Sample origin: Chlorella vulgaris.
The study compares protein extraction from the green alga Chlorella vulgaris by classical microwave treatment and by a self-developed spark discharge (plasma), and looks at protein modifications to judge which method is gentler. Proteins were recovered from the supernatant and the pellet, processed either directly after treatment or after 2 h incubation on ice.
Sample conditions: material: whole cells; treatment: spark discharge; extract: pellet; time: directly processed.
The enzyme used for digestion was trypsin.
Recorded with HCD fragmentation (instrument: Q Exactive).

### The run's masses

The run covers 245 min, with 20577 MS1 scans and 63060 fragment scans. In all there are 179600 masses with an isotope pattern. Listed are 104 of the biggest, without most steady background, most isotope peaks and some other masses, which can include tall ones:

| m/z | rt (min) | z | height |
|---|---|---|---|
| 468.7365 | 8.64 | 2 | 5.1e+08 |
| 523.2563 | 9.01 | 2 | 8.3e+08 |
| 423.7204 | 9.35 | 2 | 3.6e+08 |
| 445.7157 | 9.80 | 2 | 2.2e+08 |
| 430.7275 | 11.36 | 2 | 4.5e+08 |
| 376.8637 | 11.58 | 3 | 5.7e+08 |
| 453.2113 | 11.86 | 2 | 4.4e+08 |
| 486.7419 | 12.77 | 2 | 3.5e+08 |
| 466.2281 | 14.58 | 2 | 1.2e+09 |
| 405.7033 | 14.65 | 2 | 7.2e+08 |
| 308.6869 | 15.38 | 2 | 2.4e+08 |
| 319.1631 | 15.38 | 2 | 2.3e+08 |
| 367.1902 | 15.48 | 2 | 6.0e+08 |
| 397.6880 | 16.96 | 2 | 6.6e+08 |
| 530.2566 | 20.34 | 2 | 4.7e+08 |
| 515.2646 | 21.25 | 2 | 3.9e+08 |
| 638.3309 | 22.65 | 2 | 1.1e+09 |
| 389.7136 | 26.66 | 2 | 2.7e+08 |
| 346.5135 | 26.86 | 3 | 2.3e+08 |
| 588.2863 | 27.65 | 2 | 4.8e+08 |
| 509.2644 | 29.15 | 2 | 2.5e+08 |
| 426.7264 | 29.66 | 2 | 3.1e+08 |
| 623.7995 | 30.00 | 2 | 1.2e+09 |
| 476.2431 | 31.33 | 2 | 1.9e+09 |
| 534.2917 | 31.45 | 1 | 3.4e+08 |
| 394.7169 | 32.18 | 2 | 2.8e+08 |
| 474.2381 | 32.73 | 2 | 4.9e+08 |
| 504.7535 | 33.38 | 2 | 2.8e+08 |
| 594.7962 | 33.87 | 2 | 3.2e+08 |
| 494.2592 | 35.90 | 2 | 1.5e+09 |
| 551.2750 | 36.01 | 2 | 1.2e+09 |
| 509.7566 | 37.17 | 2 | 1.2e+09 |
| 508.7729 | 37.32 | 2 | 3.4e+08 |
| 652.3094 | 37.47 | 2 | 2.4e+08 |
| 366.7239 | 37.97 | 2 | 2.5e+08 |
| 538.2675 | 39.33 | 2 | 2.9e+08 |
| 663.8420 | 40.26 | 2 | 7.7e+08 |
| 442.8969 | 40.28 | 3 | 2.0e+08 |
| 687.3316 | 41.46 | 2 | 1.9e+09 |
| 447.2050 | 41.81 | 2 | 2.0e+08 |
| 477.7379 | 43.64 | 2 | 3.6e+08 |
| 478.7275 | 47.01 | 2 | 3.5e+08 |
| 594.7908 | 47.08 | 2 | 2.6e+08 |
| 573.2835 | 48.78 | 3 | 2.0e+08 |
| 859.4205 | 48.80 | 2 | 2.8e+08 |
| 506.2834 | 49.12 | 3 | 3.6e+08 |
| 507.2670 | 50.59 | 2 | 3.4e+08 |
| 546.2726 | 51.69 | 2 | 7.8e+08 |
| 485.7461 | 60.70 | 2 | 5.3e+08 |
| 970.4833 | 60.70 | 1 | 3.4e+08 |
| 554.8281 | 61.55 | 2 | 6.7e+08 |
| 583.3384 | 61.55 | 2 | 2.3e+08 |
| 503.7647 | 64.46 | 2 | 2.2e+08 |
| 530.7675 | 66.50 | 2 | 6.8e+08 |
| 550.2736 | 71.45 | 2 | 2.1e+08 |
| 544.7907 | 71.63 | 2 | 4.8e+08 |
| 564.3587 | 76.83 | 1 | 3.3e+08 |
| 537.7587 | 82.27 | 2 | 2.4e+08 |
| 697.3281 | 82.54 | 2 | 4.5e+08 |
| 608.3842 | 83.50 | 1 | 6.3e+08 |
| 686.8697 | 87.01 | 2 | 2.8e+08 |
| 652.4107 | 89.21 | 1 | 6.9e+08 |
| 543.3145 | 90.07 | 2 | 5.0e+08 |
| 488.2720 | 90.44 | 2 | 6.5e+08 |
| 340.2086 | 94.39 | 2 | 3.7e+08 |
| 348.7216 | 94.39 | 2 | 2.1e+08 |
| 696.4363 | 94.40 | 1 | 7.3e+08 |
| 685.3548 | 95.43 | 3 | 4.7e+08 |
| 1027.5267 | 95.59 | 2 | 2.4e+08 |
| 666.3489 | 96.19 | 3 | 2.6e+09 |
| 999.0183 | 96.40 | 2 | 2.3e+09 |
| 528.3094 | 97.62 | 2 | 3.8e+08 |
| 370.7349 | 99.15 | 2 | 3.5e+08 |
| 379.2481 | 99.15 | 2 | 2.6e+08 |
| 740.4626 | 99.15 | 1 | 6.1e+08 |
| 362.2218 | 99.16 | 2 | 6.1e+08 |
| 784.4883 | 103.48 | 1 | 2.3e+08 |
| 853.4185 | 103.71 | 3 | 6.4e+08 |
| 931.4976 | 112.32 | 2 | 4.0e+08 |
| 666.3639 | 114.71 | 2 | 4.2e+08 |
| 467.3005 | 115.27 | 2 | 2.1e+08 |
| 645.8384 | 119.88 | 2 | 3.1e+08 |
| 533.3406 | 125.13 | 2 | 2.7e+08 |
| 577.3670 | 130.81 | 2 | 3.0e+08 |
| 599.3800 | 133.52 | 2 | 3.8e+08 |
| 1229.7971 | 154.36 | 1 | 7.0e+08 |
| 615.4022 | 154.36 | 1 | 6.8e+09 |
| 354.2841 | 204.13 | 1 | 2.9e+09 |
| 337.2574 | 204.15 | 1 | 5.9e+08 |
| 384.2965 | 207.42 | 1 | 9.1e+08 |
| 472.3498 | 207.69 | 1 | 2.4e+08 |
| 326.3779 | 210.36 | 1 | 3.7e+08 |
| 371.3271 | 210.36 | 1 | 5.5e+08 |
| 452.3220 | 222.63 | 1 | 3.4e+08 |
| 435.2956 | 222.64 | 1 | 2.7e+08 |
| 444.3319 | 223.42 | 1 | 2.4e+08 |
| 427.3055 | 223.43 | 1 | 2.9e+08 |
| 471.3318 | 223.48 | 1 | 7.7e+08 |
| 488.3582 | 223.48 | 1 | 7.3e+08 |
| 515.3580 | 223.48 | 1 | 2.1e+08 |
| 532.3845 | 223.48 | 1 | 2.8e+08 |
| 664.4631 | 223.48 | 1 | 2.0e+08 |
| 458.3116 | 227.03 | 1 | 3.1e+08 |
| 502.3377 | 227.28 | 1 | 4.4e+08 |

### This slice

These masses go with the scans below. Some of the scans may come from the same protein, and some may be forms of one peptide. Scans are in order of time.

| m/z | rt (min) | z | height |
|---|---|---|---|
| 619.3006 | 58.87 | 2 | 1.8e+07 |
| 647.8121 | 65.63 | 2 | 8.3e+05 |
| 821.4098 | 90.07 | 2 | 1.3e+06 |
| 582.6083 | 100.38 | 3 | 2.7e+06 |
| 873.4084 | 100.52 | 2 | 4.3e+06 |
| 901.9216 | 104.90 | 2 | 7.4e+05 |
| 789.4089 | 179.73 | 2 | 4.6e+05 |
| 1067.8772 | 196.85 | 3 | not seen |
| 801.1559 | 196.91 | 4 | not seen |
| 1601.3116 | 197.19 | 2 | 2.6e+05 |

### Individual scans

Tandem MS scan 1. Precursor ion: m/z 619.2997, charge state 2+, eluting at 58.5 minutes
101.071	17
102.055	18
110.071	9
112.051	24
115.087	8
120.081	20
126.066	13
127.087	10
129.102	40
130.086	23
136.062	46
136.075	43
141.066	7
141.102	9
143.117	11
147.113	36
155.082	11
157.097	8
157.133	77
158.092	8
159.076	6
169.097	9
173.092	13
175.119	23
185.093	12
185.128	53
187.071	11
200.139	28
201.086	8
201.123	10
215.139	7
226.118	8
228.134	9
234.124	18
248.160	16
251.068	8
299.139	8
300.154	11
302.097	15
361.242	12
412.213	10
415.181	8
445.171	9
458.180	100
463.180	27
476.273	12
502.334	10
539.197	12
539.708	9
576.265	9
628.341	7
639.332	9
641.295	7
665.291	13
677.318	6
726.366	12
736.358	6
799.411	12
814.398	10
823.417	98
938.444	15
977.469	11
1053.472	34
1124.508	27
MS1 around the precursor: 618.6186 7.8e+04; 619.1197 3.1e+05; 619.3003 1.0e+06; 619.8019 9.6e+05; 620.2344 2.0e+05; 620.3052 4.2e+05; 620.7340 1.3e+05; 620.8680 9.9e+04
Top hit: IADDPSYDLTK
Confidence in the match: 0.99
Labelled peaks: 129.102 = y1-H2O, 130.086 = y1-NH3, 136.075 = imm(Y), 147.113 = y1, 157.097 = int. PS-CO, 157.133 = a2, 159.076 = int. AD-CO, 185.093 = int. PS, 185.128 = b2, 187.071 = int. AD, 215.139 = int. LT, 248.160 = y2, 300.154 = b3, 302.097 = int. ADD, 361.242 = y3, 412.213 = y7 2+, 415.181 = b4, 463.180 = int. DPSY, 476.273 = y4, 576.265 = int. PSYDL, 639.332 = y5, 726.366 = y6, 823.417 = y7, 938.444 = y8, 1053.472 = y9, 1124.508 = y10

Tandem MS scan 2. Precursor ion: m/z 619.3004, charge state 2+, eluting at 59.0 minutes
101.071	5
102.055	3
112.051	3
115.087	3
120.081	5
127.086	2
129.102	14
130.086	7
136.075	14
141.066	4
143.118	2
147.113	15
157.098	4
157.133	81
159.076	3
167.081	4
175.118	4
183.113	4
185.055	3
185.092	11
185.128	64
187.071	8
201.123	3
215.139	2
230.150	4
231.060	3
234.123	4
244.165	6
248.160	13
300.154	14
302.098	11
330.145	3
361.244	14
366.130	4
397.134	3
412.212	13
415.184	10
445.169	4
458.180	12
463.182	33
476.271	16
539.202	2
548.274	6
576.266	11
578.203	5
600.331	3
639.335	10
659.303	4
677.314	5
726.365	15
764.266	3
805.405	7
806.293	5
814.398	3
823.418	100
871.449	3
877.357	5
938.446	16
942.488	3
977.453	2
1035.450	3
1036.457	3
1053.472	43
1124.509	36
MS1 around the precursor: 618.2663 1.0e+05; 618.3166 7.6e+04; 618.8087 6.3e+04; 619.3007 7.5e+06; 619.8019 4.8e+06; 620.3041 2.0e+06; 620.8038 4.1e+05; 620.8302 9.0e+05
Same precursor as scan 1. Shared peaks include that scan's y4, y5, y6, y7, y7 2+, y8, y9 and y10.
Top hit: IADDPSYDLTK
Confidence in the match: 0.99
Labelled peaks: 129.102 = y1-H2O, 130.086 = y1-NH3, 136.075 = imm(Y), 147.113 = y1, 157.098 = int. PS-CO, 157.133 = a2, 159.076 = int. AD-CO, 167.081 = int. PS-H2O, 185.092 = int. PS, 185.128 = b2, 187.071 = int. AD, 215.139 = int. LT, 230.150 = y2-H2O, 231.060 = int. DD, 248.160 = y2, 300.154 = b3, 302.098 = int. ADD, 361.244 = y3, 366.130 = int. SYD, 412.212 = y7 2+, 415.184 = b4, 463.182 = int. DPSY, 476.271 = y4, 576.266 = int. PSYDL, 639.335 = y5, 677.314 = int. PSYDLT, 726.365 = y6, 805.405 = y7-H2O, 823.418 = y7, 877.357 = b8, 938.446 = y8, 1053.472 = y9, 1124.509 = y10

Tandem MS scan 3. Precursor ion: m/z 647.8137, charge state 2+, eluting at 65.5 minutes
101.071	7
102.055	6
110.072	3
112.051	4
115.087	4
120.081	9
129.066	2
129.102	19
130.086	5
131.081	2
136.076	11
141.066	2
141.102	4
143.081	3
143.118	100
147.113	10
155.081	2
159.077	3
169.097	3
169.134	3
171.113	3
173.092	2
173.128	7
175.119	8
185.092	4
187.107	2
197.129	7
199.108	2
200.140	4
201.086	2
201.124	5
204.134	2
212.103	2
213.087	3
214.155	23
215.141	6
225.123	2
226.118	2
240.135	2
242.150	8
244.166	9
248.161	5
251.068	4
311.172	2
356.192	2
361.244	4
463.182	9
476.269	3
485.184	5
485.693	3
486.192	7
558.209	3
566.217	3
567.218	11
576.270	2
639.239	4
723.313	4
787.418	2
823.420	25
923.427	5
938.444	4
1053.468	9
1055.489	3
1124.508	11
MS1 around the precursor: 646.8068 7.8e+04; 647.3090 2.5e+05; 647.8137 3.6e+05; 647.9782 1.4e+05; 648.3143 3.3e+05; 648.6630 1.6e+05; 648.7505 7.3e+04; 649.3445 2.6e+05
Against scan 2, the neutral mass is about 57.03 Da heavier. Shared peaks include that scan's y1, y2, y3, y4, y7, y8, y9 and y10. Shifted by that mass: scan 2's b2 to 242.150.
Top hit: (cam)-IADDPSYDLTK
Confidence in the match: 0.85
Labelled peaks: 129.102 = y1-H2O, 130.086 = y1-NH3, 136.076 = imm(Y), 143.118 = a1, 147.113 = y1, 171.113 = b1, 185.092 = int. PS, 197.129 = int. LT-H2O, 213.087 = int. DP, 214.155 = a2, 215.141 = int. LT, 242.150 = b2, 248.161 = y2, 361.244 = y3, 463.182 = int. DPSY, 476.269 = y4, 576.270 = int. PSYDL, 823.420 = y7, 938.444 = y8, 1053.468 = y9, 1124.508 = y10

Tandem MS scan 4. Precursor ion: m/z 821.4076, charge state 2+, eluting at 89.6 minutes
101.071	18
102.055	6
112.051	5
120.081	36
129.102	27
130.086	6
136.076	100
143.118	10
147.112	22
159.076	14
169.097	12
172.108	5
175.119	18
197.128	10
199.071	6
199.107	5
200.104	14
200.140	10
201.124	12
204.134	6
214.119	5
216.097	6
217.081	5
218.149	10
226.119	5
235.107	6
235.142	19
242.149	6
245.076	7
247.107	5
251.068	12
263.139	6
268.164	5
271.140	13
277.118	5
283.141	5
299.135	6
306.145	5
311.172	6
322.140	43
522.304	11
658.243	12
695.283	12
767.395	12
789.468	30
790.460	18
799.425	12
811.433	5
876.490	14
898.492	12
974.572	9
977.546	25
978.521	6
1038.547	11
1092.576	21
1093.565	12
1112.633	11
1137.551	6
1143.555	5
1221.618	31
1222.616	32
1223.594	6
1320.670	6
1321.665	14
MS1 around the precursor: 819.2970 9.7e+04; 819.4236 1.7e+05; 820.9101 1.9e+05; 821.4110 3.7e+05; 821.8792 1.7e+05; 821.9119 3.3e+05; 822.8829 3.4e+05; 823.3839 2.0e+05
Top hit: SAYVEDTSPAVFISR
Confidence in the match: 0.99
Labelled peaks: 102.055 = imm(E), 120.081 = imm(F), 136.076 = imm(Y), 159.076 = b2, 169.097 = int. PA, 175.119 = y1, 199.071 = int. DT-H2O, 201.124 = int. IS, 217.081 = int. DT, 235.107 = int. AY, 235.142 = int. YV-CO, 245.076 = int. ED, 263.139 = int. YV, 268.164 = int. PAV, 322.140 = b3, 522.304 = y4, 789.468 = y7, 876.490 = y8, 977.546 = y9, 1092.576 = y10, 1221.618 = y11, 1222.616 = y11 M+1, 1320.670 = y12

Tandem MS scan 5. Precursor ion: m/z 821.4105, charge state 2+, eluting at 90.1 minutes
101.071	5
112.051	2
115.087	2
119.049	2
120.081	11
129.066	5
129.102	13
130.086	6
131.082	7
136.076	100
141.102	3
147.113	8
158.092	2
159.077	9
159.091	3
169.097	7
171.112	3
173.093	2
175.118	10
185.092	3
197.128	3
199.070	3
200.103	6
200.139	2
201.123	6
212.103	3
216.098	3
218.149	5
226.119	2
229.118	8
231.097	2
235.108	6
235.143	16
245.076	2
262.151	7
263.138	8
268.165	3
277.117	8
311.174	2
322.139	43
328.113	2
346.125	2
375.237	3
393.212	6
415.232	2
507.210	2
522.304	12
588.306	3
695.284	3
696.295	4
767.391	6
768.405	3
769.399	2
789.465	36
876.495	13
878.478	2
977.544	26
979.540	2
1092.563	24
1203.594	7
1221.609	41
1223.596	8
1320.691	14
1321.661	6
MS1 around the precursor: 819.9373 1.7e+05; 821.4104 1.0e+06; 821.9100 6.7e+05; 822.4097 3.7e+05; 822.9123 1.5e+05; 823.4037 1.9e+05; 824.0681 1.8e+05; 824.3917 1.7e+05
The same precursor as scan 4. The peaks in common include that scan's y1, y4, y7, y8, y9, y10, y11 and y12.
Top hit: SAYVEDTSPAVFISR
Confidence in the match: 0.99
Labelled peaks: 120.081 = imm(F), 131.082 = a2, 136.076 = imm(Y), 141.102 = int. PA-CO, 158.092 = y1-NH3, 159.077 = b2, 169.097 = int. PA, 171.112 = int. AV, 175.118 = y1, 185.092 = int. SP, 201.123 = int. IS, 229.118 = int. VE, 235.108 = int. AY, 235.143 = int. YV-CO, 245.076 = int. ED, 262.151 = y2, 263.138 = int. YV, 268.165 = int. PAV, 322.139 = b3, 328.113 = int. EDT-H2O, 346.125 = int. EDT, 375.237 = y3, 415.232 = int. PAVF, 507.210 = int. YVED, 522.304 = y4, 789.465 = y7, 876.495 = y8, 977.544 = y9, 1092.563 = y10, 1203.594 = y11-H2O, 1221.609 = y11, 1320.691 = y12

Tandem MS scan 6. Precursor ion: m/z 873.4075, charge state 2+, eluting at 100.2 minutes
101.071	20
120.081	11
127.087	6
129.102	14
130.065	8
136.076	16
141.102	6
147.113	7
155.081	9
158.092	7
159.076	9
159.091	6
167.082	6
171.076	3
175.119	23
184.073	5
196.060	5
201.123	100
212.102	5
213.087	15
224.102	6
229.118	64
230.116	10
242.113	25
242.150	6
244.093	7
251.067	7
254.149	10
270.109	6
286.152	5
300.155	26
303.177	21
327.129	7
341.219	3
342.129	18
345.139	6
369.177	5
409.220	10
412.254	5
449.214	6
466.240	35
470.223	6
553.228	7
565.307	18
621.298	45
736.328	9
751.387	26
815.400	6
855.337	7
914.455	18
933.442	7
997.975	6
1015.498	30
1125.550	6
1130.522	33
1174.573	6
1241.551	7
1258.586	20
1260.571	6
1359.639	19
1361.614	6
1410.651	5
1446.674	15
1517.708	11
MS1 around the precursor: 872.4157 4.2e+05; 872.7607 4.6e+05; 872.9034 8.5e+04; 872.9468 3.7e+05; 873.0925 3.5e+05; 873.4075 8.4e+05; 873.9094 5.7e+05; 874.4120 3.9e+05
Top hit: DIASTQDTYWVYGAR
Confidence in the match: 0.99
Labelled peaks: 101.071 = imm(Q), 136.076 = imm(Y), 158.092 = y1-NH3, 159.076 = int. AS, 159.091 = imm(W), 175.119 = y1, 201.123 = a2, 229.118 = b2, 244.093 = int. QD, 286.152 = y3-NH3, 300.155 = b3, 303.177 = y3, 327.129 = int. TQD-H2O, 345.139 = int. TQD, 369.177 = b4-H2O, 449.214 = y4-NH3, 466.240 = y4, 470.223 = b5-H2O, 565.307 = y5, 751.387 = y6, 914.455 = y7, 1015.498 = y8, 1130.522 = y9, 1241.551 = y10-NH3, 1258.586 = y10, 1359.639 = y11, 1446.674 = y12, 1517.708 = y13

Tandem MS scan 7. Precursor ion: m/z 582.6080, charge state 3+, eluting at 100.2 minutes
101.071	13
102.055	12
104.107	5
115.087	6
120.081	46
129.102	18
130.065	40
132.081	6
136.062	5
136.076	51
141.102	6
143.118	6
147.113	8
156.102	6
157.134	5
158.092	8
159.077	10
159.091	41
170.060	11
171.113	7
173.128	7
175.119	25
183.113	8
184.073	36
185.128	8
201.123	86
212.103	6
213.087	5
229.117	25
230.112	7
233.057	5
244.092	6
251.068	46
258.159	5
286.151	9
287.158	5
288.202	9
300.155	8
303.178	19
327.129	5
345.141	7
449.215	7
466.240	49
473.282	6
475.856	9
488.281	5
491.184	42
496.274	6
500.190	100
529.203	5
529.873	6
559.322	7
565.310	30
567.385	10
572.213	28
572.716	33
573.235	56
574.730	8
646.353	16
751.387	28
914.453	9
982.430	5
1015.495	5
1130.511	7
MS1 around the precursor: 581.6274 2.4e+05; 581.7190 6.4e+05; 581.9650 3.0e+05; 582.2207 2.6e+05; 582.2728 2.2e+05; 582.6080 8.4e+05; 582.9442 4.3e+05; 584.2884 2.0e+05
The same neutral mass as scan 6, in a different charge state and at about the same time. Shared peaks include that scan's y1, y3, y4, y5, y6, y7, y8 and y9.
Top hit: DIASTQDTYWVYGAR
Confidence in the match: 0.99
Labelled peaks: 101.071 = imm(Q), 136.076 = imm(Y), 158.092 = y1-NH3, 159.091 = imm(W), 175.119 = y1, 201.123 = a2, 229.117 = b2, 286.151 = y3-NH3, 300.155 = b3, 303.178 = y3, 327.129 = int. TQD-H2O, 345.141 = int. TQD, 449.215 = y4-NH3, 466.240 = y4, 565.310 = y5, 751.387 = y6, 914.453 = y7, 1015.495 = y8, 1130.511 = y9

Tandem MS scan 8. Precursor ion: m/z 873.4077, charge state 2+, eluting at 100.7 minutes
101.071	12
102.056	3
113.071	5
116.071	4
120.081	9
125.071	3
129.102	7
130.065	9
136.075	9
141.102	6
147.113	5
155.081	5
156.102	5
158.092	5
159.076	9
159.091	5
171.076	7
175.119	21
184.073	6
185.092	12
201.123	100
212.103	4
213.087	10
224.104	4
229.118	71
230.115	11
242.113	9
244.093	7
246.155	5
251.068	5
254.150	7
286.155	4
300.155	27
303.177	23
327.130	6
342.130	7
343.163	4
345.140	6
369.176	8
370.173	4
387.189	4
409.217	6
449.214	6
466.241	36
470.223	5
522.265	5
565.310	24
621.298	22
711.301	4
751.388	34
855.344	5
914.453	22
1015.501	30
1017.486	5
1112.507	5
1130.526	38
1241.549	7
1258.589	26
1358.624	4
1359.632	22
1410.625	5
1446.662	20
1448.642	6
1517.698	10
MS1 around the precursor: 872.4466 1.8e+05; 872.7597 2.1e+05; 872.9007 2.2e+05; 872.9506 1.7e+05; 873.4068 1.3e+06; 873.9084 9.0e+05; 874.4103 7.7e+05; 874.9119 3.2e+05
The same precursor as scan 6. Recurring here: scan 6's y6, y7, y8, y9, y10, y11, y12 and y13.
Top hit: DIASTQDTYWVYGAR
Confidence in the match: 0.99
Labelled peaks: 101.071 = imm(Q), 136.075 = imm(Y), 158.092 = y1-NH3, 159.076 = int. AS, 159.091 = imm(W), 175.119 = y1, 201.123 = a2, 212.103 = int. TQ-H2O, 229.118 = b2, 230.115 = int. TQ, 244.093 = int. QD, 246.155 = y2, 286.155 = int. WV, 300.155 = b3, 303.177 = y3, 327.130 = int. TQD-H2O, 345.140 = int. TQD, 369.176 = b4-H2O, 387.189 = b4, 449.214 = y4-NH3, 466.241 = y4, 470.223 = b5-H2O, 565.310 = y5, 751.388 = y6, 914.453 = y7, 1015.501 = y8, 1112.507 = y9-H2O, 1130.526 = y9, 1241.549 = y10-NH3, 1258.589 = y10, 1359.632 = y11, 1446.662 = y12, 1517.698 = y13

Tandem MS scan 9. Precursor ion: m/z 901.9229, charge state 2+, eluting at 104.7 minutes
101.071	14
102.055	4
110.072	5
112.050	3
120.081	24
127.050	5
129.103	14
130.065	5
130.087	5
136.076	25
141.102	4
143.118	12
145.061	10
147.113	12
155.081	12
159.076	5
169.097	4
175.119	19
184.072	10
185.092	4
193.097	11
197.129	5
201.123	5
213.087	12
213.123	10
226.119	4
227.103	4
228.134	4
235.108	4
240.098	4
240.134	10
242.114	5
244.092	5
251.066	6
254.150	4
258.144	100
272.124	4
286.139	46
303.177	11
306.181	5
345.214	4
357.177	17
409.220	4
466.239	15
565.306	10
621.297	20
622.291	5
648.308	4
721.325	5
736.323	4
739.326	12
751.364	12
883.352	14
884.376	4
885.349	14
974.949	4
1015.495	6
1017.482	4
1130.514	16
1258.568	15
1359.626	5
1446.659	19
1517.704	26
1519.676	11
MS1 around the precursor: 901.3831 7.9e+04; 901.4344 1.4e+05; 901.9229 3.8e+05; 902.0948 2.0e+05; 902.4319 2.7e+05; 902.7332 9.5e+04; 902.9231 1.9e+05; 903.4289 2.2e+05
Against scan 7, the neutral mass is about 57.03 Da heavier. The peaks in common include scan 7's y1, y3, y4, y5, y8 and y9. Shifted by that mass: that scan's b2 to 286.139, b3 to 357.177.
Top hit: (cam)-DIASTQDTYWVYGAR
Confidence in the match: 0.65
Next best: D(cam)IASTQDTYWVYGAR (0.10)
Positional isomers that this scan does not fully resolve.
Labelled peaks under the best match: 101.071 = imm(Q), 136.076 = imm(Y), 145.061 = a1, 159.076 = int. AS, 175.119 = y1, 244.092 = int. QD, 258.144 = a2, 286.139 = b2, 303.177 = y3, 357.177 = b3, 466.239 = y4, 565.306 = y5, 1015.495 = y8, 1130.514 = y9, 1258.568 = y10, 1359.626 = y11, 1446.659 = y12, 1517.704 = y13

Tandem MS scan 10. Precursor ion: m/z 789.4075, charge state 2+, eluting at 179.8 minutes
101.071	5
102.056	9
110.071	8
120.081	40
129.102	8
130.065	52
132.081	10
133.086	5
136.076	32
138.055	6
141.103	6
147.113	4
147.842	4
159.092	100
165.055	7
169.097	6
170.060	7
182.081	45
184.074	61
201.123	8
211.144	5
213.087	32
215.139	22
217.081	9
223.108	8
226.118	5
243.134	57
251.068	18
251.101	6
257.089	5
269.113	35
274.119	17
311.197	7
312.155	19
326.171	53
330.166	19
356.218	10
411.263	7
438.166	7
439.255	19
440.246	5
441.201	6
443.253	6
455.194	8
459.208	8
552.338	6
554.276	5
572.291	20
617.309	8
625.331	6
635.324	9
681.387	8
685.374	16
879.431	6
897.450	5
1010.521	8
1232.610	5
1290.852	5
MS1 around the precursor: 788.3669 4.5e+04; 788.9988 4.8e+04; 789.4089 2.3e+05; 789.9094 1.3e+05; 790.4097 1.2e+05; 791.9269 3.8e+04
Top hit: IEISELPDLLWSY
Confidence in the match: 0.99
Labelled peaks: 102.056 = imm(E), 136.076 = imm(Y), 159.092 = imm(W), 182.081 = y1, 201.123 = int. IS, 211.144 = int. LP, 213.087 = int. PD, 215.139 = a2, 217.081 = int. SE, 243.134 = b2, 251.101 = y2-H2O, 269.113 = y2, 274.119 = int. WS, 312.155 = int. EIS-H2O, 326.171 = int. LPD, 330.166 = int. EIS, 356.218 = b3, 439.255 = int. LPDL, 443.253 = b4, 455.194 = y3, 459.208 = int. EISE, 554.276 = b5-H2O, 572.291 = b5, 625.331 = int. PDLLW, 685.374 = b6, 879.431 = b8-H2O, 897.450 = b8

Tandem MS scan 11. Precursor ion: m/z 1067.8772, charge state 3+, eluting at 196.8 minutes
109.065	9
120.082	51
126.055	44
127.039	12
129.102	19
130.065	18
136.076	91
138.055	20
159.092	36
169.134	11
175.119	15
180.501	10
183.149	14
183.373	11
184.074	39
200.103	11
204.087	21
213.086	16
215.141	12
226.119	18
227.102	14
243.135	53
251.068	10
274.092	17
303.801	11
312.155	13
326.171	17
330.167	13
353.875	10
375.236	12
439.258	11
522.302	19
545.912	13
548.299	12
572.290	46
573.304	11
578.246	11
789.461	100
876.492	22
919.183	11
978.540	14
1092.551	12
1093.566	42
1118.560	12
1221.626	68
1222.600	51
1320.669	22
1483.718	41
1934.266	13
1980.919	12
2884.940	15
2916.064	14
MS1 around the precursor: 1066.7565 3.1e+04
Top hit: IEISELPDLLWSYSAYVEDTSPAVFISR via the M+1 peak
Confidence in the match: 0.85
Labelled peaks: 120.082 = imm(F), 136.076 = imm(Y), 159.092 = imm(W), 175.119 = y1, 213.086 = int. PD, 215.141 = a2, 243.135 = b2, 312.155 = int. EIS-H2O, 326.171 = int. LPD, 330.167 = int. EIS, 375.236 = y3, 522.302 = y4, 572.290 = b5, 789.461 = y7, 876.492 = y8, 1092.551 = y10, 1221.626 = y11, 1320.669 = y12, 1483.718 = y13

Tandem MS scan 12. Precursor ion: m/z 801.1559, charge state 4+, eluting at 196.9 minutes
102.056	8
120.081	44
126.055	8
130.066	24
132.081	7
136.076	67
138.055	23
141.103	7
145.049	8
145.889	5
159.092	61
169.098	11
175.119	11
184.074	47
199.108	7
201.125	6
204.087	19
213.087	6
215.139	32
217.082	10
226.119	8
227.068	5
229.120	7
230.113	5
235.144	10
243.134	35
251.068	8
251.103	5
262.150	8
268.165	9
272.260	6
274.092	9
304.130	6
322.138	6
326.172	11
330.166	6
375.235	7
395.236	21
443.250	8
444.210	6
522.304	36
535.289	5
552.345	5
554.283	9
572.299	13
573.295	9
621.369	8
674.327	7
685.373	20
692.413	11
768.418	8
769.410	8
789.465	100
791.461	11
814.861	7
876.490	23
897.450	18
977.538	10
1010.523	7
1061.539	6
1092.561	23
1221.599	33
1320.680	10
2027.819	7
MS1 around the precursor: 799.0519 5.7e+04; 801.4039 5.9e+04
Top hit: IEISELPDLLWSYSAYVEDTSPAVFISR via the M+1 peak
Confidence in the match: 0.99
Labelled peaks: 102.056 = imm(E), 120.081 = imm(F), 136.076 = imm(Y), 141.103 = int. PA-CO, 159.092 = imm(W), 169.098 = int. PA, 175.119 = y1, 201.125 = int. IS, 213.087 = int. PD, 215.139 = a2, 217.082 = int. SE, 229.120 = int. DL, 243.134 = b2, 251.103 = int. SY, 262.150 = y2, 268.165 = int. PAV, 304.130 = int. YSA-H2O, 322.138 = int. YSA, 326.172 = int. LPD, 330.166 = int. EIS, 375.235 = y3, 395.236 = y7 2+, 443.250 = b4, 522.304 = y4, 554.283 = b5-H2O, 572.299 = b5, 621.369 = y5, 685.373 = b6, 692.413 = y6, 789.465 = y7, 876.490 = y8, 897.450 = b8, 977.538 = y9, 1010.523 = b9, 1092.561 = y10, 1221.599 = y11, 1320.680 = y12

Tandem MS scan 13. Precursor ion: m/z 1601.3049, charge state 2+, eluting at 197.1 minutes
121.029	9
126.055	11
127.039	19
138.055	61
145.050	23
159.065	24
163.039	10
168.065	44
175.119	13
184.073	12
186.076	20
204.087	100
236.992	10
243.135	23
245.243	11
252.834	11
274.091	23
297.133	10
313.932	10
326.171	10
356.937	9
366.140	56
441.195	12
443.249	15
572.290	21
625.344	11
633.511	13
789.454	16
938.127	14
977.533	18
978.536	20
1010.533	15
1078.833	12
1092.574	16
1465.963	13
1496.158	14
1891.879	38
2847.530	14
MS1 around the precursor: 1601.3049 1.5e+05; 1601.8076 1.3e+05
Top hit: IEISELPDLLWSYSAYVEDTSPAVFISR via the M+1 peak
Confidence in the match: 0.90
Labelled peaks: 175.119 = y1, 243.135 = b2, 326.171 = int. LPD, 443.249 = b4, 572.290 = b5, 789.454 = y7, 977.533 = y9, 978.536 = y9 M+1, 1010.533 = b9, 1092.574 = y10, 1891.879 = y17

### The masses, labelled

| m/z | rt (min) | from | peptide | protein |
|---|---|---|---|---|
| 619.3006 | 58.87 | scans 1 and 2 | IADDPSYDLTK | Uncharacterized protein (A0A9D4TMD6) |
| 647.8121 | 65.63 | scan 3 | (cam)-IADDPSYDLTK | Uncharacterized protein (A0A9D4TMD6) |
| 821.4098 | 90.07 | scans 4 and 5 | SAYVEDTSPAVFISR | Uncharacterized protein (A0A9D4TMD6) |
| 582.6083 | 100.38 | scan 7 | DIASTQDTYWVYGAR | Uncharacterized protein (A0A9D4TMD6) |
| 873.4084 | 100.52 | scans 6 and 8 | DIASTQDTYWVYGAR | Uncharacterized protein (A0A9D4TMD6) |
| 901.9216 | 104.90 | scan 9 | (cam)-DIASTQDTYWVYGAR (uncertain) | Uncharacterized protein (A0A9D4TMD6), if the peptide is right |
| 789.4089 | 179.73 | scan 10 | IEISELPDLLWSY | Uncharacterized protein (A0A9D4TMD6) |
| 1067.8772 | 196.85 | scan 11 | IEISELPDLLWSYSAYVEDTSPAVFISR via the M+1 peak | Uncharacterized protein (A0A9D4TMD6) |
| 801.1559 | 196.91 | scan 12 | IEISELPDLLWSYSAYVEDTSPAVFISR via the M+1 peak | Uncharacterized protein (A0A9D4TMD6) |
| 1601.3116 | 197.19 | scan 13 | IEISELPDLLWSYSAYVEDTSPAVFISR via the M+1 peak | Uncharacterized protein (A0A9D4TMD6) |

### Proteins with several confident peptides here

- Scans 1, 2, 3, 4, 5, 6, 7, 8, 10, 11, 12 and 13: 5 peptides of Uncharacterized protein (D9Q98_005660, A0A9D4TMD6). These scans cover residues 117-144 and 260-285 of its 339 residues. Scan 9 may belong here too.